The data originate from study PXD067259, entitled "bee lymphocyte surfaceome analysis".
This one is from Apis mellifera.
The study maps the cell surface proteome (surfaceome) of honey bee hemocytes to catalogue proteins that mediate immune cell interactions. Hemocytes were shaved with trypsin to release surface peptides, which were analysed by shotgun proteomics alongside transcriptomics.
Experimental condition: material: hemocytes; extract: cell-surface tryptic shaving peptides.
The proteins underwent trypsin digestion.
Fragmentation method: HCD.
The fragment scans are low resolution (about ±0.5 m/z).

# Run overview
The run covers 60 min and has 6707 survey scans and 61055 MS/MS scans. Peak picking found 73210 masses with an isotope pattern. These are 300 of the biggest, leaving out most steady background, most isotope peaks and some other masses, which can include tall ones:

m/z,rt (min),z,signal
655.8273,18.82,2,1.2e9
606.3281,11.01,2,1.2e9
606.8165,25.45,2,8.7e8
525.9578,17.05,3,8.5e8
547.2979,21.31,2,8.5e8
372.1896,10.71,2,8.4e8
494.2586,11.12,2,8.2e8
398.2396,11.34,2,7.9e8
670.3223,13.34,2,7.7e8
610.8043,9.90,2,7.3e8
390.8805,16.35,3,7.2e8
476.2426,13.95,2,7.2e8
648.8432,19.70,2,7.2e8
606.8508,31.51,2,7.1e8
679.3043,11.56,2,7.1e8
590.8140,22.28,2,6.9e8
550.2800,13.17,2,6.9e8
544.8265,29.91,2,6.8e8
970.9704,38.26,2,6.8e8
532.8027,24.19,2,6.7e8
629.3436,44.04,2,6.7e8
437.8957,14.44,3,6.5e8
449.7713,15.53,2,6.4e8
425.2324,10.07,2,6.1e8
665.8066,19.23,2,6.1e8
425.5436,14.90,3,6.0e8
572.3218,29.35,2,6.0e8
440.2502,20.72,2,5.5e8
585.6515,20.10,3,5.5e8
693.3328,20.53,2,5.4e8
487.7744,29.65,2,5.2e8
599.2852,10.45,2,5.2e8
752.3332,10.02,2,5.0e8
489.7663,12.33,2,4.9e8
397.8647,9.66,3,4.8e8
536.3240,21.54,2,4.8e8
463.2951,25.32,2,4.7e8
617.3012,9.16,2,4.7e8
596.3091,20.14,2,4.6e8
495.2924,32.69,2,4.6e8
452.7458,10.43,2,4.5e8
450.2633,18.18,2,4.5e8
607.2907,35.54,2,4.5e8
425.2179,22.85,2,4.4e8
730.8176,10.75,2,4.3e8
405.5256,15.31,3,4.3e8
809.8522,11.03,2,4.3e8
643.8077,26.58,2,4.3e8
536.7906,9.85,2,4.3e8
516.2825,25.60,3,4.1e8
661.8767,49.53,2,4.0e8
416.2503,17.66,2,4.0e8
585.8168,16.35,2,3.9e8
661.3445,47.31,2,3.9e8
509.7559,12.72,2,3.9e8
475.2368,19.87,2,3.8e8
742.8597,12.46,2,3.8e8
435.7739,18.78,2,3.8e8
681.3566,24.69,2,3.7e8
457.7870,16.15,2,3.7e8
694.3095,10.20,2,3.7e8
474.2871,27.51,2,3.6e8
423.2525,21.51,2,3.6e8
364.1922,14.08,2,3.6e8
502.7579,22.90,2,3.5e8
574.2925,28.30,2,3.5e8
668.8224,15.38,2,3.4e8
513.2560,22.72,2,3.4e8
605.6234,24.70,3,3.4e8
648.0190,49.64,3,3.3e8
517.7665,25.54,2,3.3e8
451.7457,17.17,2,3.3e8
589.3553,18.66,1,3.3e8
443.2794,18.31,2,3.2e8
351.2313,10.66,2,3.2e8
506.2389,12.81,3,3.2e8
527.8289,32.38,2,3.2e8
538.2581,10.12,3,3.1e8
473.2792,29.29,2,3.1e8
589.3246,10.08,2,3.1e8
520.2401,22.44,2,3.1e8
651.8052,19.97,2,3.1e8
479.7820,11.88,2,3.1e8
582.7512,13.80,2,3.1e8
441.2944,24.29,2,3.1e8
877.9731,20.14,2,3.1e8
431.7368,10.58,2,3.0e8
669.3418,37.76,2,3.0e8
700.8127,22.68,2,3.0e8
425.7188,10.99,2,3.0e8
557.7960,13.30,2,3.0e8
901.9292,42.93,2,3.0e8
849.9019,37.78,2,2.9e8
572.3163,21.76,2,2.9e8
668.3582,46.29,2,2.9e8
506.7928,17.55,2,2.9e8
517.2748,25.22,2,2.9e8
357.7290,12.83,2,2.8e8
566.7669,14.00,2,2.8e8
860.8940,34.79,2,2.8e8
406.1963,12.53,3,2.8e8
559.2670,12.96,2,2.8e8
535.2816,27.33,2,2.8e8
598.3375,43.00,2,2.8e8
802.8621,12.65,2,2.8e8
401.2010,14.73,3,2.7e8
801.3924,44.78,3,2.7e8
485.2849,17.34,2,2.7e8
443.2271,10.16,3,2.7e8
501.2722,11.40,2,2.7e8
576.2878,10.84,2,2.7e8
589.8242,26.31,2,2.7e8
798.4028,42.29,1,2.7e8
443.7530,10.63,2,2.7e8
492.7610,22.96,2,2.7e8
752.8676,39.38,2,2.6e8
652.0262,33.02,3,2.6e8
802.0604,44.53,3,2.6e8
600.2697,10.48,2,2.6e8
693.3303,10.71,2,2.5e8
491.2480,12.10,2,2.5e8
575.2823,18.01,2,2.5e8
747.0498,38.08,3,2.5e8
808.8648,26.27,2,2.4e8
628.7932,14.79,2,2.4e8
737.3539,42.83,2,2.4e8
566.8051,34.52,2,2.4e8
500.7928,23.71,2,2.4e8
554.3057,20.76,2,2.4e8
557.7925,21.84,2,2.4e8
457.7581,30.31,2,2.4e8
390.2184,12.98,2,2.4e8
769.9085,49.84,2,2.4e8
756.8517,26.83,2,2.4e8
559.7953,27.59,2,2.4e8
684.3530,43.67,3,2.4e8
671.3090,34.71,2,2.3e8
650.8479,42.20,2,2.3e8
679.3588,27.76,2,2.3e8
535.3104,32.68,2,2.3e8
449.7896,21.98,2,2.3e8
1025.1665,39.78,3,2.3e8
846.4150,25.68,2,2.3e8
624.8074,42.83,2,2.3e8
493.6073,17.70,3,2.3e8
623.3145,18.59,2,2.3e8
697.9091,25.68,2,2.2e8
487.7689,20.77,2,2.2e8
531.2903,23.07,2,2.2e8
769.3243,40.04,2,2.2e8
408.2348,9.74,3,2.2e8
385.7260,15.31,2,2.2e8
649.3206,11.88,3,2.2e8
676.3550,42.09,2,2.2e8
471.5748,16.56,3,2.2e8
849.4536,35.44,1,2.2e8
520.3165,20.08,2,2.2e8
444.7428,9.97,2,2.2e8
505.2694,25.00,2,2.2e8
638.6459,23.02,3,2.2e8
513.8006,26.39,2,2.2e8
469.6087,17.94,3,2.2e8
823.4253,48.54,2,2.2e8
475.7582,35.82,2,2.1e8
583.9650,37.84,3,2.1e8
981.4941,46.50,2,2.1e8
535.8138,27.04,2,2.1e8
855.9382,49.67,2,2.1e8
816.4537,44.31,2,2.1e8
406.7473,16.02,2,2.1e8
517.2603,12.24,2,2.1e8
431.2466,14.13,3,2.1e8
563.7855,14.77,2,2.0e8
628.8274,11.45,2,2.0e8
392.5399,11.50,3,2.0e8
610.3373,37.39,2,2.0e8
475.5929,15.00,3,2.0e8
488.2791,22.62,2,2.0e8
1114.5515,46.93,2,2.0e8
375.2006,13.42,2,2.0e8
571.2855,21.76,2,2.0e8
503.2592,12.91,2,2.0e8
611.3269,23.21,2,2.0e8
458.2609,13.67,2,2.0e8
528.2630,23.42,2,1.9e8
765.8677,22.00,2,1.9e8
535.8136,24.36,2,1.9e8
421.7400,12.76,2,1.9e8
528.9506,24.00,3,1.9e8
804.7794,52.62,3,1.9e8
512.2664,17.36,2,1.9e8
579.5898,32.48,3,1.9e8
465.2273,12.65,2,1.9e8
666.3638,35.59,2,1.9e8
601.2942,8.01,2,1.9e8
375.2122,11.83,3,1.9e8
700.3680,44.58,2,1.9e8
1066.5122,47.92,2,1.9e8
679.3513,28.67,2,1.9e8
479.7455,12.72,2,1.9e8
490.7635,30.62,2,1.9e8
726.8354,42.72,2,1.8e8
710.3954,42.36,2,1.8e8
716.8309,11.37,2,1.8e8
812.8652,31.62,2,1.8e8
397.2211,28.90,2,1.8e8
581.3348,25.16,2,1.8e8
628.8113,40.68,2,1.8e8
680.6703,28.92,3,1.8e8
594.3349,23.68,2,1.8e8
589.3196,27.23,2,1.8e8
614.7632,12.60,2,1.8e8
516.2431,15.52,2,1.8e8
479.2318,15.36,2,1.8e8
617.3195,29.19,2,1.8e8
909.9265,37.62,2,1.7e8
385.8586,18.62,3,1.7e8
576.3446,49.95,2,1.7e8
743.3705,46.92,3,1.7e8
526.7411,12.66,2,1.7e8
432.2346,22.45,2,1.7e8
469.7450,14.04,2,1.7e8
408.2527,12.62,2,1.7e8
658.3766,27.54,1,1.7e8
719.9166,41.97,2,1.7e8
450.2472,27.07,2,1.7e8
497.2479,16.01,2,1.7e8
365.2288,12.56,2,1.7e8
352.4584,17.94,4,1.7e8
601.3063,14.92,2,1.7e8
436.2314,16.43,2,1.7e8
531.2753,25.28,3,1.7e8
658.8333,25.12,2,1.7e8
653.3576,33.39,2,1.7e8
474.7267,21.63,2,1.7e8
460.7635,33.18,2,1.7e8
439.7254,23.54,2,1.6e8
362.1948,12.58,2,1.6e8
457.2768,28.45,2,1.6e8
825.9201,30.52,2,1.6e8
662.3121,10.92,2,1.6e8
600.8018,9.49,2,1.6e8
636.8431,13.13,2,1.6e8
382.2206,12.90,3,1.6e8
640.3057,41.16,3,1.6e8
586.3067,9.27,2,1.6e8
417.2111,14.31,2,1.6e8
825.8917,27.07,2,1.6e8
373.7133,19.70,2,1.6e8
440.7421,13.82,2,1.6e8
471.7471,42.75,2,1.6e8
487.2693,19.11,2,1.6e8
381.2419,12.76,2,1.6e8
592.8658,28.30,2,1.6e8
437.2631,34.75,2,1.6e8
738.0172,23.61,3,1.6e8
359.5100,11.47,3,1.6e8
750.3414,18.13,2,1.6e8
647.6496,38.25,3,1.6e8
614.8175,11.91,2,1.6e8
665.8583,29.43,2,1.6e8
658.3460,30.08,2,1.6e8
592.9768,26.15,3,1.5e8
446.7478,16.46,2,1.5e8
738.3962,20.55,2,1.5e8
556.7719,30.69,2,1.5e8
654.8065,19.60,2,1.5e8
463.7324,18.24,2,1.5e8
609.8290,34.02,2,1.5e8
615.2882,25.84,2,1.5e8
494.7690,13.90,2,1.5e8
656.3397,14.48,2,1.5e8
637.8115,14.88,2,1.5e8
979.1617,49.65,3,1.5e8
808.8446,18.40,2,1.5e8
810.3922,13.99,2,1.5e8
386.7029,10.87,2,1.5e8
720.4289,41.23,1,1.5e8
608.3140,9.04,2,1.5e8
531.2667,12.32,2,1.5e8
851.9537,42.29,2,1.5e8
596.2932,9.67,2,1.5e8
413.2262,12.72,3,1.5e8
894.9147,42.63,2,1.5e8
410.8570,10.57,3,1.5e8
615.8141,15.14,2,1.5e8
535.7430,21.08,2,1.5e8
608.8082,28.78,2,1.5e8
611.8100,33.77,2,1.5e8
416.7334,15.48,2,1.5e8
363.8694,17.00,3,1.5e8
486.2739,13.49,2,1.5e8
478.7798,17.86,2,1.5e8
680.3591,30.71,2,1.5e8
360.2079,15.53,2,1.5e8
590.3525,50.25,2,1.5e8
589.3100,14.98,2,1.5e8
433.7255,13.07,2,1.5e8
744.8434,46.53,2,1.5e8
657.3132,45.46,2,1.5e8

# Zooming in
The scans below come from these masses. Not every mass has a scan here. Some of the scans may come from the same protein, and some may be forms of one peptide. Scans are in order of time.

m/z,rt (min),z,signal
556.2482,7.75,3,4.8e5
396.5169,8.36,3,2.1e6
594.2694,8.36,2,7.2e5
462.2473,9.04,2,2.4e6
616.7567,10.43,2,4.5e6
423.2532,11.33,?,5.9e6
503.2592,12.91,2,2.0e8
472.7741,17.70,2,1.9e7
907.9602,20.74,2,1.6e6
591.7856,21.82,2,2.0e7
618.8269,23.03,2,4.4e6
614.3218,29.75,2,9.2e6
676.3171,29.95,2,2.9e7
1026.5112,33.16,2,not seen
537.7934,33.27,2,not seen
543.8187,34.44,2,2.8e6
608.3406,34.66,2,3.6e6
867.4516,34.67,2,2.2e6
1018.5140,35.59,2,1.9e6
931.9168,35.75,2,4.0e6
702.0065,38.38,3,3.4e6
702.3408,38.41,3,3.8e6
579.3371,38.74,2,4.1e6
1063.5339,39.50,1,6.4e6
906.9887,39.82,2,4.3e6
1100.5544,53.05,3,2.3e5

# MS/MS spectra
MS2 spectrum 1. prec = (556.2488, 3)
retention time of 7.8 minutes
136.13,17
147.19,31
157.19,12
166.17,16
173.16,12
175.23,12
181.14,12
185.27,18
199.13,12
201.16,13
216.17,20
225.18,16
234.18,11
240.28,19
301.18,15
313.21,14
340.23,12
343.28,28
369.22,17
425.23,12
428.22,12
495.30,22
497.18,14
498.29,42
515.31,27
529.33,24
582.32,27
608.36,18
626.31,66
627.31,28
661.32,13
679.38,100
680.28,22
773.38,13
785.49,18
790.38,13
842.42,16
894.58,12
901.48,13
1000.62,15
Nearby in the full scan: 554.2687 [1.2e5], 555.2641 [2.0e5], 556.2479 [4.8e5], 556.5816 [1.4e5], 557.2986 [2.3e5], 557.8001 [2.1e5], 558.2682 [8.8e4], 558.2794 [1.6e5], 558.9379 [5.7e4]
Possible sequences:
1. HSSGEQFSQPSSSSSK 0.99
Peak identities: [(147.19, "y1"), (185.27, "b4++"), (216.17, "y2-H2O"), (225.18, "b2"), (234.18, "y2"), (340.23, "y7++"), (369.22, "b4"), (495.30, "y5"), (498.29, "b5"), (582.32, "y6"), (608.36, "b6-H2O"), (626.31, "b6"), (627.31, "b6 13C"), (679.38, "y7"), (680.28, "y7 13C"), (773.38, "b7"), (790.38, "y8-NH3"), (842.42, "b8-H2O"), (894.58, "y9")]

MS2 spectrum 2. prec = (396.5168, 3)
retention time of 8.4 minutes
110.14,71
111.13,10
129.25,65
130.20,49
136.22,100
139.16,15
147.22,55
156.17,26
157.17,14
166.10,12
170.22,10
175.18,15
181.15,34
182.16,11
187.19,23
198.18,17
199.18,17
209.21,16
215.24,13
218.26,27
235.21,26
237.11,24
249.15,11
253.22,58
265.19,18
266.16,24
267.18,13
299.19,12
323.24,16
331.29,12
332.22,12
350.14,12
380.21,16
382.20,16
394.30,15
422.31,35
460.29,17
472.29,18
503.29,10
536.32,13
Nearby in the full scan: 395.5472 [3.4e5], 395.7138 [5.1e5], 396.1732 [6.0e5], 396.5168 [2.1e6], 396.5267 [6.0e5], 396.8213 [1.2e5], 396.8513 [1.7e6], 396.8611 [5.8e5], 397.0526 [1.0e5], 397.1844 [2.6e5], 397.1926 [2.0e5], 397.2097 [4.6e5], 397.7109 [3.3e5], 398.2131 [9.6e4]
Possible sequences:
1. NM(ox)DVDHEIAK 0.98
Peak identities: [(110.14, "H immonium"), (129.25, "y1-H2O"), (147.22, "y1"), (218.26, "y2"), (299.19, "y5++"), (331.29, "y3"), (460.29, "y4")]

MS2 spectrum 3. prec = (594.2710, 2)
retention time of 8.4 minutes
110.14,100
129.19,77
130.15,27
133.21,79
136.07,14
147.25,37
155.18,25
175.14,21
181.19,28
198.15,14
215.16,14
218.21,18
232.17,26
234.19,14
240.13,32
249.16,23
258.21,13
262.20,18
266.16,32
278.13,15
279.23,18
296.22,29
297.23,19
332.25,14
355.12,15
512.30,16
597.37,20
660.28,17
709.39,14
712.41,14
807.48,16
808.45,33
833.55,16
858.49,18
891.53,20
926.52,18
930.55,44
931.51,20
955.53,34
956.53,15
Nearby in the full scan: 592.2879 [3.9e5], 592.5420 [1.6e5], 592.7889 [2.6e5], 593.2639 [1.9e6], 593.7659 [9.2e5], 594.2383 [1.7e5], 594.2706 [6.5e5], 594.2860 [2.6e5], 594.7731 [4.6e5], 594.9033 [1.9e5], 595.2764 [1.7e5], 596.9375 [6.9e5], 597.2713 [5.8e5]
Possible sequences:
1. NM(ox)DVDHEIAK 0.99
Peak identities: [(110.14, "H immonium"), (129.19, "y1-H2O"), (147.25, "y1"), (218.21, "y2"), (234.19, "a2"), (262.20, "b2"), (597.37, "y5"), (712.41, "y6"), (926.52, "y8")]

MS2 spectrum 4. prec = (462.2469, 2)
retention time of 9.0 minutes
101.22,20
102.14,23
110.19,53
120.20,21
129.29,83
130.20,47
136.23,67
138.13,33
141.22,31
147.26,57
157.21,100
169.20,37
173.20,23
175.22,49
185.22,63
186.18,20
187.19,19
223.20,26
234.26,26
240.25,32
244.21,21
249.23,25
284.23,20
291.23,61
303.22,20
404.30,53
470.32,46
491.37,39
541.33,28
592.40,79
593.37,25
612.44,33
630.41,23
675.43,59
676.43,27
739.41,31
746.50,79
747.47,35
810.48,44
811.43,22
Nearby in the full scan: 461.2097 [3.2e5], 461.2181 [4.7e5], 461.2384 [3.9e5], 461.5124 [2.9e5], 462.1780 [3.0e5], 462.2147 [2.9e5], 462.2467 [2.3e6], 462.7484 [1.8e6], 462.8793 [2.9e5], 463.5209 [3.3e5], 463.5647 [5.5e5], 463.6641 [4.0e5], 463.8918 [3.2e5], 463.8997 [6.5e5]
Possible sequences:
1. IAM(ox)TSLGSK 0.99
Peak identities: [(147.26, "y1"), (157.21, "a2"), (185.22, "b2"), (234.26, "y2"), (291.23, "y3"), (404.30, "y4"), (491.37, "y5"), (592.40, "y6"), (593.37, "y6 13C"), (739.41, "y7"), (810.48, "y8"), (811.43, "y8 13C")]

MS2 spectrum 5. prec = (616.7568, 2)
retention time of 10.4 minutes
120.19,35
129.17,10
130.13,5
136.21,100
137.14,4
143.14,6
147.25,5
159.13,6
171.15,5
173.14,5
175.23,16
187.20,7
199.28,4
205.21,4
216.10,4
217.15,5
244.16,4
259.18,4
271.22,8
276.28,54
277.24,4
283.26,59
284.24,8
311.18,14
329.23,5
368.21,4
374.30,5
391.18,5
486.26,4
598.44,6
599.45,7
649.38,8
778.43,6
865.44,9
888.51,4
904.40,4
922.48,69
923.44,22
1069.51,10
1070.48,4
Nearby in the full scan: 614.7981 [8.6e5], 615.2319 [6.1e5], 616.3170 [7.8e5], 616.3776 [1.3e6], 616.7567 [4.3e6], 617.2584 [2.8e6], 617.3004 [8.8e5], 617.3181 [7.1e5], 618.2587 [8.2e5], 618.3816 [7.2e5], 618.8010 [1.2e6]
Possible sequences:
1. YFGSEEEDTR 0.99
Peak identities: [(120.19, "F immonium"), (175.23, "y1"), (259.18, "y2-NH3"), (276.28, "y2"), (283.26, "a2"), (311.18, "b2"), (368.21, "b3"), (374.30, "y3-NH3"), (391.18, "y3"), (649.38, "y5"), (778.43, "y6"), (865.44, "y7"), (904.40, "y8-H2O"), (922.48, "y8"), (923.44, "y8 13C"), (1069.51, "y9"), (1070.48, "y9 13C")]

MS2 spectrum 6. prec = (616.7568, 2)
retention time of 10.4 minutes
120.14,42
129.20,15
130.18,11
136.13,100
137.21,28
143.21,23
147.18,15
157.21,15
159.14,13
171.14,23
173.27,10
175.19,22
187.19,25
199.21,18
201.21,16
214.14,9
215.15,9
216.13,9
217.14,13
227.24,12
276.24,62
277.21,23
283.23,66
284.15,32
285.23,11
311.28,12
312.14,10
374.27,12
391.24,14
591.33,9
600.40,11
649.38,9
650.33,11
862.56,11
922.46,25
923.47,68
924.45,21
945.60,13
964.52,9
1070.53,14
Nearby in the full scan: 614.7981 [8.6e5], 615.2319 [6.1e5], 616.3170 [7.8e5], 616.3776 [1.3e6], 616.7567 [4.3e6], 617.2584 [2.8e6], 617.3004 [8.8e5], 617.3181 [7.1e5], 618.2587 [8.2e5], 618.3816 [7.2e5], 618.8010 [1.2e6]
The same precursor as scan 5 and at about the same time. Shared peaks include that scan's b2, y1, y2, y3, y5 and y8.
Possible sequences:
1. YFGSEEEDTR 0.99
Peak identities: [(120.14, "F immonium"), (157.21, "y1-H2O"), (175.19, "y1"), (276.24, "y2"), (283.23, "a2"), (311.28, "b2"), (374.27, "y3-NH3"), (391.24, "y3"), (649.38, "y5"), (922.46, "y8")]

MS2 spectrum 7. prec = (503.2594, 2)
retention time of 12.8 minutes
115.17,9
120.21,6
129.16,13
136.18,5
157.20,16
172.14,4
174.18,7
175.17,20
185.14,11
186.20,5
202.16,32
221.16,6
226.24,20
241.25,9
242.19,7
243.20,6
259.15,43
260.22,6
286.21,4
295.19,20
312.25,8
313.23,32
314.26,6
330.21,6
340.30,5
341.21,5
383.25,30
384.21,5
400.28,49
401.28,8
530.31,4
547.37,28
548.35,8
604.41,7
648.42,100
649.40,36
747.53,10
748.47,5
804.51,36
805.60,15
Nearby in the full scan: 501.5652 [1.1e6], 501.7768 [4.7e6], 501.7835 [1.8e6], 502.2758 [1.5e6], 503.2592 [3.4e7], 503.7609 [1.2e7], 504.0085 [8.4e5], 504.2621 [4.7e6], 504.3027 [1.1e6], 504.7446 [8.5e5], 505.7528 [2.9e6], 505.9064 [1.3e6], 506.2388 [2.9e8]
Possible sequences:
1. NSWSEVKR 0.90
Peak identities: [(157.20, "y1-H2O"), (174.18, "a2"), (175.17, "y1"), (185.14, "b2-NH3"), (202.16, "b2"), (286.21, "y2-NH3"), (604.41, "b5"), (804.51, "y6"), (805.60, "y6 13C")]

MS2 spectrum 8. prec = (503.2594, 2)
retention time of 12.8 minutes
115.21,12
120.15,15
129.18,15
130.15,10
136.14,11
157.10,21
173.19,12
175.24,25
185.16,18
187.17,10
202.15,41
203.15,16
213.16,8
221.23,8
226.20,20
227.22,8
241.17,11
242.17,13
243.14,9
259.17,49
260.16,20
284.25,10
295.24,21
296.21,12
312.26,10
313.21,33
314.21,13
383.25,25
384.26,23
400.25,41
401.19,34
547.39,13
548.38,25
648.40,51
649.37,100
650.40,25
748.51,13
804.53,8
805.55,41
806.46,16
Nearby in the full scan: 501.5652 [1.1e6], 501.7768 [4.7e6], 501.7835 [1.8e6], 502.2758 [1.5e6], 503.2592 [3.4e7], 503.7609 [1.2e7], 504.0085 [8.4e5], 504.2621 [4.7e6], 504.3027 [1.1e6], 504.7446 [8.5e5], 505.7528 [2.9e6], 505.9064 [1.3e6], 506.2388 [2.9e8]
Same precursor as scan 7 and at about the same time. The peaks in common include that scan's b2, y1 and y6.
Possible sequences:
1. NSWSEVKR 0.80
Peak identities: [(157.10, "y1-H2O"), (175.24, "y1"), (185.16, "b2-NH3"), (202.15, "b2"), (804.53, "y6")]

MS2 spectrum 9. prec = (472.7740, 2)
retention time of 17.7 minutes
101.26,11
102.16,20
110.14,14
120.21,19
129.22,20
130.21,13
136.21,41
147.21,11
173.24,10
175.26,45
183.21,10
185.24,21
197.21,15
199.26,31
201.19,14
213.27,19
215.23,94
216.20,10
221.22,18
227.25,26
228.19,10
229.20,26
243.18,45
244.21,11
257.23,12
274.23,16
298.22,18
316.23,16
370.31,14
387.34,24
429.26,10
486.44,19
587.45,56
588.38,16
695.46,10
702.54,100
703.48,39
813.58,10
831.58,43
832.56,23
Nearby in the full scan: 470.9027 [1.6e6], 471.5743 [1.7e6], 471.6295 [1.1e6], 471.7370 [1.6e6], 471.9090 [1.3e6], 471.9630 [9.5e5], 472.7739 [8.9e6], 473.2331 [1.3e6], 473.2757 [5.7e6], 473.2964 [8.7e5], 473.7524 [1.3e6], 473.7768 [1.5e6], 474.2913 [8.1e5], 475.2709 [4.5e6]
Possible sequences:
1. LEDTVLVR 0.99
Peak identities: [(175.26, "y1"), (215.23, "a2"), (243.18, "b2"), (257.23, "y2-NH3"), (274.23, "y2"), (370.31, "y3-NH3"), (387.34, "y3"), (486.44, "y4"), (587.45, "y5"), (588.38, "y5 13C"), (702.54, "y6"), (703.48, "y6 13C"), (831.58, "y7"), (832.56, "y7 13C")]

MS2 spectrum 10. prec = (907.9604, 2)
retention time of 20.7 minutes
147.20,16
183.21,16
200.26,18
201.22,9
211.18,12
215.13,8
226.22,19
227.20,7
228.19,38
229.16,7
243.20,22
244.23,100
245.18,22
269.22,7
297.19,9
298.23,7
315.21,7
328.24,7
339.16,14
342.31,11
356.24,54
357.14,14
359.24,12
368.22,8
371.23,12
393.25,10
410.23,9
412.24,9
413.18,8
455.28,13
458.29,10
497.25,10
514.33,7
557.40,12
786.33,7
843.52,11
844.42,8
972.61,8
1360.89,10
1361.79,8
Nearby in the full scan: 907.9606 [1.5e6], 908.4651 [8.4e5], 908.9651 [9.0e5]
Possible sequences:
1. LNQVSDSVEGQTVVDPK 0.99
Peak identities: [(147.20, "y1"), (200.26, "a2"), (211.18, "b2-NH3"), (226.22, "y2-H2O"), (228.19, "b2"), (244.23, "y2"), (328.24, "a3"), (339.16, "b3-NH3"), (342.31, "y3-NH3"), (356.24, "b3"), (357.14, "b3 13C"), (359.24, "y3"), (455.28, "b4"), (458.29, "y4"), (514.33, "a5"), (557.40, "y5"), (843.52, "y8 or b8"), (1360.89, "y13"), (1361.79, "y13 13C")]

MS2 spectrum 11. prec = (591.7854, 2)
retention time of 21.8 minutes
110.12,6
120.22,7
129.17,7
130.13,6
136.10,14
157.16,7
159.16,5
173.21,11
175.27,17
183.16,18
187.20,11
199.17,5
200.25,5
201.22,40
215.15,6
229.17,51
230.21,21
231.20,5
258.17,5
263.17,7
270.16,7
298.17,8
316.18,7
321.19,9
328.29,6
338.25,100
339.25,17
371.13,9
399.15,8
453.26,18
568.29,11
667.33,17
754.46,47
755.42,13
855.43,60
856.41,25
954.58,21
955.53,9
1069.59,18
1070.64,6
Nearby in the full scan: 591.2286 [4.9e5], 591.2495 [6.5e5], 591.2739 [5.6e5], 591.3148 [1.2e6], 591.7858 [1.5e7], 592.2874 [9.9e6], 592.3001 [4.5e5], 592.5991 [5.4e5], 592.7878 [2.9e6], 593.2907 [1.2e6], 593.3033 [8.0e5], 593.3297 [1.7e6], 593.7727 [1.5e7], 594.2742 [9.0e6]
Possible sequences:
1. LDVTSVDDYR 0.99
Peak identities: [(136.10, "Y immonium"), (157.16, "y1-H2O"), (175.27, "y1"), (201.22, "a2"), (229.17, "b2"), (321.19, "y2-NH3"), (328.29, "b3"), (338.25, "y2"), (453.26, "y3"), (568.29, "y4"), (667.33, "y5"), (754.46, "y6"), (755.42, "y6 13C"), (855.43, "y7"), (856.41, "y7 13C"), (954.58, "y8"), (955.53, "y8 13C"), (1069.59, "y9"), (1070.64, "y9 13C")]

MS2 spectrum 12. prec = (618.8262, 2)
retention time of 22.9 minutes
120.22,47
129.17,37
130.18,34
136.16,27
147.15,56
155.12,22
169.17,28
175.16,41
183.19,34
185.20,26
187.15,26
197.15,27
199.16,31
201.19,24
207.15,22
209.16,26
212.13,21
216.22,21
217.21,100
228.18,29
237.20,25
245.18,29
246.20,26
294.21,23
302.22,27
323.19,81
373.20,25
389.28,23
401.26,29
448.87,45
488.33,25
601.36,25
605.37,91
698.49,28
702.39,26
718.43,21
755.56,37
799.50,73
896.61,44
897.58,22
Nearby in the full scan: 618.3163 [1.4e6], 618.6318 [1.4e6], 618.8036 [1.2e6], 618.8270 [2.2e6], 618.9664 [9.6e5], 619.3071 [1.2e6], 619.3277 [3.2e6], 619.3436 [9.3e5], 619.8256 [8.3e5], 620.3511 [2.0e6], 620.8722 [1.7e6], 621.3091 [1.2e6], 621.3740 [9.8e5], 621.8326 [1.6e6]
Possible sequences:
1. EPNPPIDEVVK 0.99
Peak identities: [(129.17, "y1-H2O"), (147.15, "y1"), (199.16, "a2"), (209.16, "b2-H2O"), (228.18, "y2-H2O"), (246.20, "y2"), (323.19, "b3-H2O"), (448.87, "y8++"), (702.39, "y6"), (799.50, "y7"), (896.61, "y8"), (897.58, "y8 13C")]

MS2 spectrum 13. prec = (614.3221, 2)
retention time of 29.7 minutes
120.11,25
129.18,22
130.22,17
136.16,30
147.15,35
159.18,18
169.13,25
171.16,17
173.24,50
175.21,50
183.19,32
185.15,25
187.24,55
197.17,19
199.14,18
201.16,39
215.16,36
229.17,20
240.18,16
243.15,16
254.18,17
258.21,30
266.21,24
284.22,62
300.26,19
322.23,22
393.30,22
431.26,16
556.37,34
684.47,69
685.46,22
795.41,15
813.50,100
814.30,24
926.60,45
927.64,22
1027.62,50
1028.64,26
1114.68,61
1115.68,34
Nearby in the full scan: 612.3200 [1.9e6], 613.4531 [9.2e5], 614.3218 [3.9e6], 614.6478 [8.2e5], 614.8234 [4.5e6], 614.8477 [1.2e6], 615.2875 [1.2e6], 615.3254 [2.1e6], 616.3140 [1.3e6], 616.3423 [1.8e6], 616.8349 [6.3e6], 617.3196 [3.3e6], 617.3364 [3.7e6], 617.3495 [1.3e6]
Possible sequences:
1. ISTLEQYAFR 0.99
Peak identities: [(120.11, "F immonium"), (136.16, "Y immonium"), (173.24, "a2"), (175.21, "y1"), (183.19, "b2-H2O"), (201.16, "b2"), (284.22, "b3-H2O"), (322.23, "y2"), (393.30, "y3"), (556.37, "y4"), (684.47, "y5"), (685.46, "y5 13C"), (795.41, "y6-H2O"), (813.50, "y6"), (926.60, "y7"), (927.64, "y7 13C"), (1027.62, "y8"), (1028.64, "y8 13C"), (1114.68, "y9"), (1115.68, "y9 13C")]

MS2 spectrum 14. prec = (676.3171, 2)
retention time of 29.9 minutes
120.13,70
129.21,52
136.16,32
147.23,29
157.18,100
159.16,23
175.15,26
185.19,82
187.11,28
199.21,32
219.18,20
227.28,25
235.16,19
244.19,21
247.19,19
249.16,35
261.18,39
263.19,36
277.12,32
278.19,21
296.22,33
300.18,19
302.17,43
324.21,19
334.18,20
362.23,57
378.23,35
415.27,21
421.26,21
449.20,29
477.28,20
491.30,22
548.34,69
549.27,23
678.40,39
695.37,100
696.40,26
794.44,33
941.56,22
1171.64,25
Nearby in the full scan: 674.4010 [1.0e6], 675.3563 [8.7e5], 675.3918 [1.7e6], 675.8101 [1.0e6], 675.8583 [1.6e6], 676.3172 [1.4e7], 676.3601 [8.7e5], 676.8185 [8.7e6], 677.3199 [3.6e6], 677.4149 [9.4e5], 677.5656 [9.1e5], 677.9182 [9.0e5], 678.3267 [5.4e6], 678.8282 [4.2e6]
Possible sequences: no confident match

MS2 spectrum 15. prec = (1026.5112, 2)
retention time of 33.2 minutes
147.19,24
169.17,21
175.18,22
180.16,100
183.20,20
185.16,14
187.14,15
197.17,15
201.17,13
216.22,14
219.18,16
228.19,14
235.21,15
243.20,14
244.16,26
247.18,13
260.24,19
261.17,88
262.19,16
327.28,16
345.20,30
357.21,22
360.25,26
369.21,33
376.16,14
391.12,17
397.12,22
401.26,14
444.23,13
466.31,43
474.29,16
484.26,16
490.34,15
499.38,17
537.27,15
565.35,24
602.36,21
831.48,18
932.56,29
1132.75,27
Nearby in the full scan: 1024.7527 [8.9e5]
Possible sequences:
1. LM(ox)VSSDGDVTVTNDGATILK 0.90
Peak identities: [(147.19, "y1"), (243.20, "b2-H2O or y2-NH3"), (244.16, "b2-NH3"), (260.24, "y2"), (261.17, "b2"), (360.25, "b3"), (474.29, "y4"), (602.36, "y6"), (831.48, "y8"), (932.56, "y9"), (1132.75, "y11")]

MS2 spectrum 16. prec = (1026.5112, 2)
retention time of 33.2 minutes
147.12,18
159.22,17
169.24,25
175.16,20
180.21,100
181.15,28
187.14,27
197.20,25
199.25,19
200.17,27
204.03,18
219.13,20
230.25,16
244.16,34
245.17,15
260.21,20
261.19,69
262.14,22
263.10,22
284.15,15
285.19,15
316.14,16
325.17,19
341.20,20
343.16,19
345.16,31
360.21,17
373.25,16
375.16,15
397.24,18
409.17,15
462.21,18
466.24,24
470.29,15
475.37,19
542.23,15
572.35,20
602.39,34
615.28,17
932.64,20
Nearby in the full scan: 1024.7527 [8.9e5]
Same precursor as scan 15 and at about the same time. The peaks in common include that scan's b2, b3, y1, y2, y6 and y9.
Possible sequences:
1. LM(ox)VSSDGDVTVTNDGATILK 0.90
Peak identities: [(147.12, "y1"), (260.21, "y2"), (261.19, "b2"), (360.21, "b3"), (373.25, "y3"), (602.39, "y6"), (932.64, "y9")]

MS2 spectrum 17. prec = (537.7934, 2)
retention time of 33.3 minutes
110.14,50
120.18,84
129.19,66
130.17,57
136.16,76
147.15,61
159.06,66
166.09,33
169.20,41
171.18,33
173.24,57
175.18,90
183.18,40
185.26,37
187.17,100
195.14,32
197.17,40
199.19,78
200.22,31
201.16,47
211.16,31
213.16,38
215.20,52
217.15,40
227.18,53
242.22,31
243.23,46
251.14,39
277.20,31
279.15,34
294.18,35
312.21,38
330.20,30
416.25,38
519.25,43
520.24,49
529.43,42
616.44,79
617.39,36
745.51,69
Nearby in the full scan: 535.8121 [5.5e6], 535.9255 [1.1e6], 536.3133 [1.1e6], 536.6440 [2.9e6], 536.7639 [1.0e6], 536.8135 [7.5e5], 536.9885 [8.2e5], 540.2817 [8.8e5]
Possible sequences:
1. ESLESLLQR 0.99
Peak identities: [(175.18, "y1"), (217.15, "b2"), (312.21, "b3-H2O"), (330.20, "b3"), (416.25, "y3"), (529.43, "y4"), (616.44, "y5"), (617.39, "y5 13C"), (745.51, "y6")]

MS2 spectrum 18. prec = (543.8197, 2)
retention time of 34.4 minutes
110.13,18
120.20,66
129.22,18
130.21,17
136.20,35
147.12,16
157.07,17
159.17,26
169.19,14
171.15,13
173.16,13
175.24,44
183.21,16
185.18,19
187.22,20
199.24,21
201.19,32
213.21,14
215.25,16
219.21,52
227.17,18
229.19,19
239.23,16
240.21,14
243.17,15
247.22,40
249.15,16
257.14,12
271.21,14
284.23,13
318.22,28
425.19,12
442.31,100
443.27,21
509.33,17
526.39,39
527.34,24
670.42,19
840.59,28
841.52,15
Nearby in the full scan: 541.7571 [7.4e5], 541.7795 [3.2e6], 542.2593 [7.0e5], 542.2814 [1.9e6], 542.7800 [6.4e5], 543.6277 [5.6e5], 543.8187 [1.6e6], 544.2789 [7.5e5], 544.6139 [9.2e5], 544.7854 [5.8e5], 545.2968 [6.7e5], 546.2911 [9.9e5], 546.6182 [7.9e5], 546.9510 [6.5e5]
Possible sequences:
1. VFAVLDPVAR 0.99
Peak identities: [(120.20, "F immonium"), (157.07, "y1-H2O"), (175.24, "y1"), (219.21, "a2"), (229.19, "b2-H2O or y2-NH3"), (247.22, "b2"), (318.22, "b3"), (442.31, "y4"), (443.27, "y4 13C"), (670.42, "y6"), (840.59, "y8")]

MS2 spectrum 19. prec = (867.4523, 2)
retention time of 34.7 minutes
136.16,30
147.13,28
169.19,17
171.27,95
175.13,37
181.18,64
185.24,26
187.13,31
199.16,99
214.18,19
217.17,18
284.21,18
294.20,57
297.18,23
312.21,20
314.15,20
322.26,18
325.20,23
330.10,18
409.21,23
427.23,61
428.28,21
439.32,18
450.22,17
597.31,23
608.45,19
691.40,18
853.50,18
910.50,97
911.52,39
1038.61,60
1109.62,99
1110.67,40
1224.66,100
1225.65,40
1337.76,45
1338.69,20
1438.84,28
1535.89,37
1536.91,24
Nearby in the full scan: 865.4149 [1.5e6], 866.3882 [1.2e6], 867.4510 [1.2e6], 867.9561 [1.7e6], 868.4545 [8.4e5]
Possible sequences:
1. VVPTIDAQGQQFQFR 0.99
Peak identities: [(171.27, "a2"), (175.13, "y1"), (181.18, "b2-H2O"), (199.16, "b2"), (322.26, "y2"), (450.22, "y3"), (597.31, "y4"), (608.45, "b6-NH3"), (853.50, "y6"), (910.50, "y7"), (911.52, "y7 13C"), (1038.61, "y8"), (1109.62, "y9"), (1110.67, "y9 13C"), (1224.66, "y10"), (1225.65, "y10 13C"), (1337.76, "y11"), (1338.69, "y11 13C"), (1438.84, "y12"), (1535.89, "y13"), (1536.91, "y13 13C")]

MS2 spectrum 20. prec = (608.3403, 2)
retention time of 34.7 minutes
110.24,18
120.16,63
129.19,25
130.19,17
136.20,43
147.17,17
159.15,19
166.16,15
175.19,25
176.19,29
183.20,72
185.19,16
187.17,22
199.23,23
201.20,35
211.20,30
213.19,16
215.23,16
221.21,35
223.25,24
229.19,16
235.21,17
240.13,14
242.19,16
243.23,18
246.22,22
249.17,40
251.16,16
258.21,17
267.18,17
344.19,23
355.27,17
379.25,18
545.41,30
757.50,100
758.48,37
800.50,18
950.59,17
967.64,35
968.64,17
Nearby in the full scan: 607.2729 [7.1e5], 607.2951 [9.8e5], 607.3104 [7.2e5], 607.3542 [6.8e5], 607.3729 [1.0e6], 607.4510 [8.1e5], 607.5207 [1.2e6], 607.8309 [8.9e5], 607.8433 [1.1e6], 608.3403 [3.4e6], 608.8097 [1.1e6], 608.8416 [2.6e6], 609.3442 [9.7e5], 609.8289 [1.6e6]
Possible sequences:
1. FTPLPDSVLAR 0.99
Peak identities: [(175.19, "y1"), (221.21, "a2"), (229.19, "y2-NH3"), (246.22, "y2"), (249.17, "b2"), (379.25, "y7++"), (545.41, "y5"), (757.50, "y7"), (950.59, "y9-NH3"), (967.64, "y9"), (968.64, "y9 13C")]

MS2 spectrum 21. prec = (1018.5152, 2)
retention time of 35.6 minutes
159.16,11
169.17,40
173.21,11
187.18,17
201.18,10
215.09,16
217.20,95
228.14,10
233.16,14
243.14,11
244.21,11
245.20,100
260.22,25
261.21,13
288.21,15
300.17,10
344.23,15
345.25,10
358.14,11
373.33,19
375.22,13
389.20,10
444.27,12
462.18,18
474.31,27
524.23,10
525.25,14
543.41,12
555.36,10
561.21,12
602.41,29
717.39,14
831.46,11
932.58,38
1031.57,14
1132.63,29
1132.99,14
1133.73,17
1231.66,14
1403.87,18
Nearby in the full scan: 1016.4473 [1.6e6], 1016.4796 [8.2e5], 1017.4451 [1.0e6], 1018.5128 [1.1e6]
Against scan 15, the neutral mass is about 15.99 Da lighter. The peaks in common include that scan's y2, y4, y6, y8, y9 and y11. Moved by the same mass: scan 15's b2 to 245.20, b3 to 344.23.
Possible sequences:
1. LMVSSDGDVTVTNDGATILK 0.99
Peak identities: [(217.20, "a2"), (228.14, "b2-NH3"), (243.14, "y2-NH3"), (245.20, "b2"), (260.22, "y2"), (344.23, "b3"), (373.33, "y3"), (474.31, "y4"), (602.41, "y6"), (717.39, "y7"), (831.46, "y8"), (932.58, "y9"), (1031.57, "y10"), (1132.63, "y11"), (1231.66, "y12"), (1403.87, "y14")]

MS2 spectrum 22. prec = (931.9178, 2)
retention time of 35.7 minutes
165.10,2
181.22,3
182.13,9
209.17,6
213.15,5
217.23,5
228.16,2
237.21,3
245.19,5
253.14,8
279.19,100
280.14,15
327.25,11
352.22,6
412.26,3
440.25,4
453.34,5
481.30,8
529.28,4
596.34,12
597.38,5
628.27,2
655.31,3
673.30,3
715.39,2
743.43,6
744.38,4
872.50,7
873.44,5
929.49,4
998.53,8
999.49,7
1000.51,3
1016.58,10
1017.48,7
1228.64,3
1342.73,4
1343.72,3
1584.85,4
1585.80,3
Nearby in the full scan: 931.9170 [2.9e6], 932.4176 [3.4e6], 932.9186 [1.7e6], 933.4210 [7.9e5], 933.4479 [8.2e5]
Possible sequences:
1. MIVHDFEGSPDNLEPY 0.99
Peak identities: [(165.10, "y1-NH3"), (182.13, "y1"), (217.23, "a2"), (228.16, "b2-NH3"), (245.19, "b2"), (279.19, "y2"), (327.25, "b3-NH3"), (453.34, "a4"), (481.30, "b4"), (596.34, "b5"), (597.38, "b5 13C"), (715.39, "a6"), (743.43, "b6"), (872.50, "b7"), (873.44, "b7 13C"), (929.49, "b8"), (998.53, "b9-H2O"), (1016.58, "b9"), (1017.48, "b9 13C"), (1228.64, "b11"), (1342.73, "b12"), (1343.72, "b12 13C"), (1584.85, "b14"), (1585.80, "b14 13C")]

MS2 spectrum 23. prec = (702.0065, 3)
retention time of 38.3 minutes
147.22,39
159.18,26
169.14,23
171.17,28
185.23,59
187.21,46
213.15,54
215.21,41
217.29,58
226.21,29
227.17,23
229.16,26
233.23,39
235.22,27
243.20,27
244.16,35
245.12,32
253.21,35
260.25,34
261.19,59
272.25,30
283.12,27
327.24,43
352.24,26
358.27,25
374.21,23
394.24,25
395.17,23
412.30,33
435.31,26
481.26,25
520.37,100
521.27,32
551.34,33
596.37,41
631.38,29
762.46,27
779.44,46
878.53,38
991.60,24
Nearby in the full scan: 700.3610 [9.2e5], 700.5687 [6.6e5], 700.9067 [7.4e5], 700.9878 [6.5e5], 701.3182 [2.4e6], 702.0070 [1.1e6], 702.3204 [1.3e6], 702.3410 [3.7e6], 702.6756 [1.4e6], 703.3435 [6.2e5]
Compared with scan 22, this peptide measures about 241.18 Da heavier. The peaks in common include scan 22's b4 and b5. Shifted by that mass: that scan's y2 to 520.37 (y4 here).
Possible sequences:
1. MIVHDFEGSPDNLEPYIK 0.90
Peak identities: [(147.22, "y1"), (217.29, "a2"), (243.20, "y2-NH3"), (260.25, "y2"), (481.26, "b4"), (520.37, "y4"), (521.27, "y4 13C"), (596.37, "b5"), (631.38, "y5-H2O"), (762.46, "y6"), (991.60, "y8")]

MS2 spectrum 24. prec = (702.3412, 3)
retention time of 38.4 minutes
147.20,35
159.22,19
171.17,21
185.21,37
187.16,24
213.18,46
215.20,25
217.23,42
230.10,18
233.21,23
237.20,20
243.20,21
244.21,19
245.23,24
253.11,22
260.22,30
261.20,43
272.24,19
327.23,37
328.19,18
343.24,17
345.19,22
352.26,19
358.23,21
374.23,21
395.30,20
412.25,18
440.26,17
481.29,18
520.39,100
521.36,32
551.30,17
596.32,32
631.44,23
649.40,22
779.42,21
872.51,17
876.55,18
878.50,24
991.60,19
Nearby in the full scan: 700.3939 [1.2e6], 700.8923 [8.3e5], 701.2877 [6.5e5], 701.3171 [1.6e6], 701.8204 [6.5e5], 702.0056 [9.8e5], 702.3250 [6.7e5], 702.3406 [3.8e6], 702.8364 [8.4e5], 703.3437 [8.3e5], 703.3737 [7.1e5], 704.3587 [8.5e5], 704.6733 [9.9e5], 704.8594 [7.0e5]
Possible sequences:
1. MIVHDFEGSPDNLEPYIK as its M+1 isotope 0.99
Peak identities: [(147.20, "y1"), (217.23, "a2"), (243.20, "y2-NH3"), (245.23, "b2"), (260.22, "y2"), (481.29, "b4"), (520.39, "y4"), (521.36, "y4 13C"), (596.32, "b5"), (631.44, "y5-H2O"), (649.40, "y5"), (872.51, "b7"), (876.55, "y7"), (991.60, "y8")]

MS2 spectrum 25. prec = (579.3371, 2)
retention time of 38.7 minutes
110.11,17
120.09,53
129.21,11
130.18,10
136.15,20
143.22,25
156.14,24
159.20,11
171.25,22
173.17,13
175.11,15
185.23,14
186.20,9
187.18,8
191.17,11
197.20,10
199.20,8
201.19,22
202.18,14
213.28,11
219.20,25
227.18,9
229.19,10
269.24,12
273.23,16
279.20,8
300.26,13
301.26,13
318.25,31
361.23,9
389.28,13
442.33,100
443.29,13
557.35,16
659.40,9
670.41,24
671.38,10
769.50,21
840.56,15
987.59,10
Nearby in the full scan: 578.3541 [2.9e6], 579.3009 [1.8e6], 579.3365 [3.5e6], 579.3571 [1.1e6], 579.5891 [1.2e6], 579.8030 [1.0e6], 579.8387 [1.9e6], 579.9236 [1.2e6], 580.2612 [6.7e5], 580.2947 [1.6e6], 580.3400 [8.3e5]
Compared with scan 18, the neutral mass is about 71.03 Da heavier. Recurring here: that scan's y1, y4, y6 and y8. Moved by the same mass: scan 18's b2 to 318.25 (b3 here), b3 to 389.28 (b4 here).
Possible sequences:
1. AVFAVLDPVAR 0.99
Peak identities: [(120.09, "F immonium"), (143.22, "a2"), (171.25, "b2"), (175.11, "y1"), (229.19, "y2-NH3"), (279.20, "y5++"), (300.26, "b3-H2O"), (318.25, "b3"), (361.23, "a4"), (389.28, "b4"), (442.33, "y4"), (443.29, "y4 13C"), (557.35, "y5"), (670.41, "y6"), (671.38, "y6 13C"), (769.50, "y7"), (840.56, "y8"), (987.59, "y9")]

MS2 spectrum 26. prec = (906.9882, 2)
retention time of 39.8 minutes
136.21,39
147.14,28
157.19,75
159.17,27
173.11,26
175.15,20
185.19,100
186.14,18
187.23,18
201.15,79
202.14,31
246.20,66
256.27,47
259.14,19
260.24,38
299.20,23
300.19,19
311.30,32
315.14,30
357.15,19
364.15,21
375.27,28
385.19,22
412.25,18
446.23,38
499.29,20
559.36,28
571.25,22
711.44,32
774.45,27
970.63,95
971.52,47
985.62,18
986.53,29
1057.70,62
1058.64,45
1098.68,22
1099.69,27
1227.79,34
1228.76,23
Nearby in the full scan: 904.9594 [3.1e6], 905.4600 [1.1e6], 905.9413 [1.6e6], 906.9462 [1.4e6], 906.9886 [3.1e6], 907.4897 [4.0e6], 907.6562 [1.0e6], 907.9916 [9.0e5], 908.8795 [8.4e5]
Possible sequences:
1. ALAENSGLSPVNTLADIK 0.99
Peak identities: [(147.14, "y1"), (157.19, "a2"), (185.19, "b2"), (256.27, "b3"), (260.24, "y2"), (375.27, "y3"), (385.19, "b4"), (446.23, "y4"), (499.29, "b5"), (559.36, "y5"), (774.45, "y7"), (970.63, "y9"), (971.52, "y9 13C"), (1057.70, "y10"), (1058.64, "y10 13C"), (1227.79, "y12"), (1228.76, "y12 13C")]

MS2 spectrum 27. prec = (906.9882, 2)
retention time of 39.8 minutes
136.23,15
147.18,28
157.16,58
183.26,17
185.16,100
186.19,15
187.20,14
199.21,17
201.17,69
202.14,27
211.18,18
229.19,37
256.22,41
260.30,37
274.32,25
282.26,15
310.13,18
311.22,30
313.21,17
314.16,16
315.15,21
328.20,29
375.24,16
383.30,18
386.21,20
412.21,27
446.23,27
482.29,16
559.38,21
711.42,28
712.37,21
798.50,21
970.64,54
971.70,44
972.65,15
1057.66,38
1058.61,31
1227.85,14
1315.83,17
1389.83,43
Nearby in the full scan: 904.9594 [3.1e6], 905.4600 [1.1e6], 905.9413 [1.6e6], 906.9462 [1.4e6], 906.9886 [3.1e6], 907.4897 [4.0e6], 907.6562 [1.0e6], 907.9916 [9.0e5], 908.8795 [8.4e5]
The same precursor as scan 26 and at about the same time. The peaks in common include that scan's y1, y2, y3, y4, y5, y9, y10 and y12.
Possible sequences:
1. ALAENSGLSPVNTLADIK 0.99
Peak identities: [(147.18, "y1"), (157.16, "a2"), (185.16, "b2"), (256.22, "b3"), (260.30, "y2"), (375.24, "y3"), (446.23, "y4"), (482.29, "b5-NH3"), (559.38, "y5"), (970.64, "y9"), (1057.66, "y10"), (1058.61, "y10 13C"), (1227.85, "y12")]

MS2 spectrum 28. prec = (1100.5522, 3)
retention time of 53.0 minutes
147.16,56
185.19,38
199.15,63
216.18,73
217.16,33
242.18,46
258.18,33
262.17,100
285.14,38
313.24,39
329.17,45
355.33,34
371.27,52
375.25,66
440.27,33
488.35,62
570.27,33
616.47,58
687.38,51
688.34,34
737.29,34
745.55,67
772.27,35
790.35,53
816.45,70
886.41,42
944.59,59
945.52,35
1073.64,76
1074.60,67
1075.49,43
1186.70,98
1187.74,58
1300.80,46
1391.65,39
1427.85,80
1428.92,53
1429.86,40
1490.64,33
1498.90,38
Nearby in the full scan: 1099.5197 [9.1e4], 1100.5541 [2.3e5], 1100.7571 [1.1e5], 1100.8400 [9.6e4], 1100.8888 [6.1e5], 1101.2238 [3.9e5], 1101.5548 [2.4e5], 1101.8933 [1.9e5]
Possible sequences:
1. SQSQDDEIGDGTTGVVVLAGALLEQAEQLLDK 0.99
Peak identities: [(147.16, "y1"), (199.15, "b2-NH3"), (216.18, "b2"), (262.17, "y2"), (285.14, "b3-H2O"), (375.25, "y3"), (488.35, "y4"), (616.47, "y5"), (745.55, "y6"), (790.35, "b7"), (816.45, "y7"), (886.41, "b8-NH3"), (944.59, "y8"), (945.52, "y8 13C"), (1073.64, "y9"), (1186.70, "y10"), (1187.74, "y10 13C"), (1391.65, "b14"), (1427.85, "y13"), (1428.92, "y13 13C"), (1490.64, "b15"), (1498.90, "y14")]

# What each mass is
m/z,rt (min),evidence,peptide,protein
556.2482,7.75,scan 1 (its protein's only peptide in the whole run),HSSGEQFSQPSSSSSK,Signal recognition particle 19 kDa protein (A0A7M7SRG2) (rests on one peptide)
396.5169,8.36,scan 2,NM(ox)DVDHEIAK,T-complex protein 1 subunit epsilon (A0A7M7R401)
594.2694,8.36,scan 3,NM(ox)DVDHEIAK,T-complex protein 1 subunit epsilon (A0A7M7R401)
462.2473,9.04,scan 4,IAM(ox)TSLGSK,T-complex protein 1 subunit epsilon (A0A7M7R401)
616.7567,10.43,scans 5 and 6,YFGSEEEDTR,Importin subunit alpha (A0A7M7TEY1)
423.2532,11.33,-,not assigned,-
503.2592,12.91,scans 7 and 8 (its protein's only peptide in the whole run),NSWSEVKR,histidine--tRNA ligase (A0A7M7R797) (rests on one peptide)
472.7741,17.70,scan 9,LEDTVLVR,T-complex protein 1 subunit epsilon (A0A7M7R401)
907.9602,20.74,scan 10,LNQVSDSVEGQTVVDPK,Pre-mRNA-processing factor 6 (A0A7M7R9Y4)
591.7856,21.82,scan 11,LDVTSVDDYR,T-complex protein 1 subunit epsilon (A0A7M7R401)
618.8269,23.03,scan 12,EPNPPIDEVVK,Importin subunit alpha (A0A7M7TEY1)
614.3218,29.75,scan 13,ISTLEQYAFR,T-complex protein 1 subunit epsilon (A0A7M7R401)
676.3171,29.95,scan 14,not assigned,-
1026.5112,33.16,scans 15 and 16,LM(ox)VSSDGDVTVTNDGATILK,T-complex protein 1 subunit epsilon (A0A7M7R401)
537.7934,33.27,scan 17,ESLESLLQR,Pre-mRNA-processing factor 6 (A0A7M7R9Y4)
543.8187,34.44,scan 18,VFAVLDPVAR,T-complex protein 1 subunit epsilon (A0A7M7R401)
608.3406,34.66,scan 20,FTPLPDSVLAR,Pre-mRNA-processing factor 6 (A0A7M7R9Y4)
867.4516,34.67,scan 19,VVPTIDAQGQQFQFR,Importin subunit alpha (A0A7M7TEY1)
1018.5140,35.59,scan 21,LMVSSDGDVTVTNDGATILK,T-complex protein 1 subunit epsilon (A0A7M7R401)
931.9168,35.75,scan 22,MIVHDFEGSPDNLEPY,T-complex protein 1 subunit epsilon (A0A7M7R401)
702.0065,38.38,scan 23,MIVHDFEGSPDNLEPYIK,T-complex protein 1 subunit epsilon (A0A7M7R401)
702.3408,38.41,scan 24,MIVHDFEGSPDNLEPYIK as its M+1 isotope,T-complex protein 1 subunit epsilon (A0A7M7R401)
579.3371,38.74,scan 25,AVFAVLDPVAR,T-complex protein 1 subunit epsilon (A0A7M7R401)
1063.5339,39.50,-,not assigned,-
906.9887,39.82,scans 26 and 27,ALAENSGLSPVNTLADIK,T-complex protein 1 subunit epsilon (A0A7M7R401)
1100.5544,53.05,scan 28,SQSQDDEIGDGTTGVVVLAGALLEQAEQLLDK,T-complex protein 1 subunit epsilon (A0A7M7R401)

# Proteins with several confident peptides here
- Scans 2, 3, 4, 9, 11, 13, 15, 16, 18, 21, 22, 23, 24, 25, 26, 27 and 28: 12 peptides of T-complex protein 1 subunit epsilon (409825, A0A7M7R401). These scans cover residues 61-90, 96-127, 151-177, 193-203, 220-227, 267-276, 441-450 and 462-479 of its 544 residues.
- Scans 5, 6, 12 and 19: 3 peptides of Importin subunit alpha (409543, A0A7M7TEY1). These scans cover residues 104-114 and 492-516 of its 530 residues.
- Scans 10, 17 and 20: 3 peptides of Pre-mRNA-processing factor 6 (551493, A0A7M7R9Y4). These scans cover residues 182-192, 244-260 and 580-588 of its 931 residues.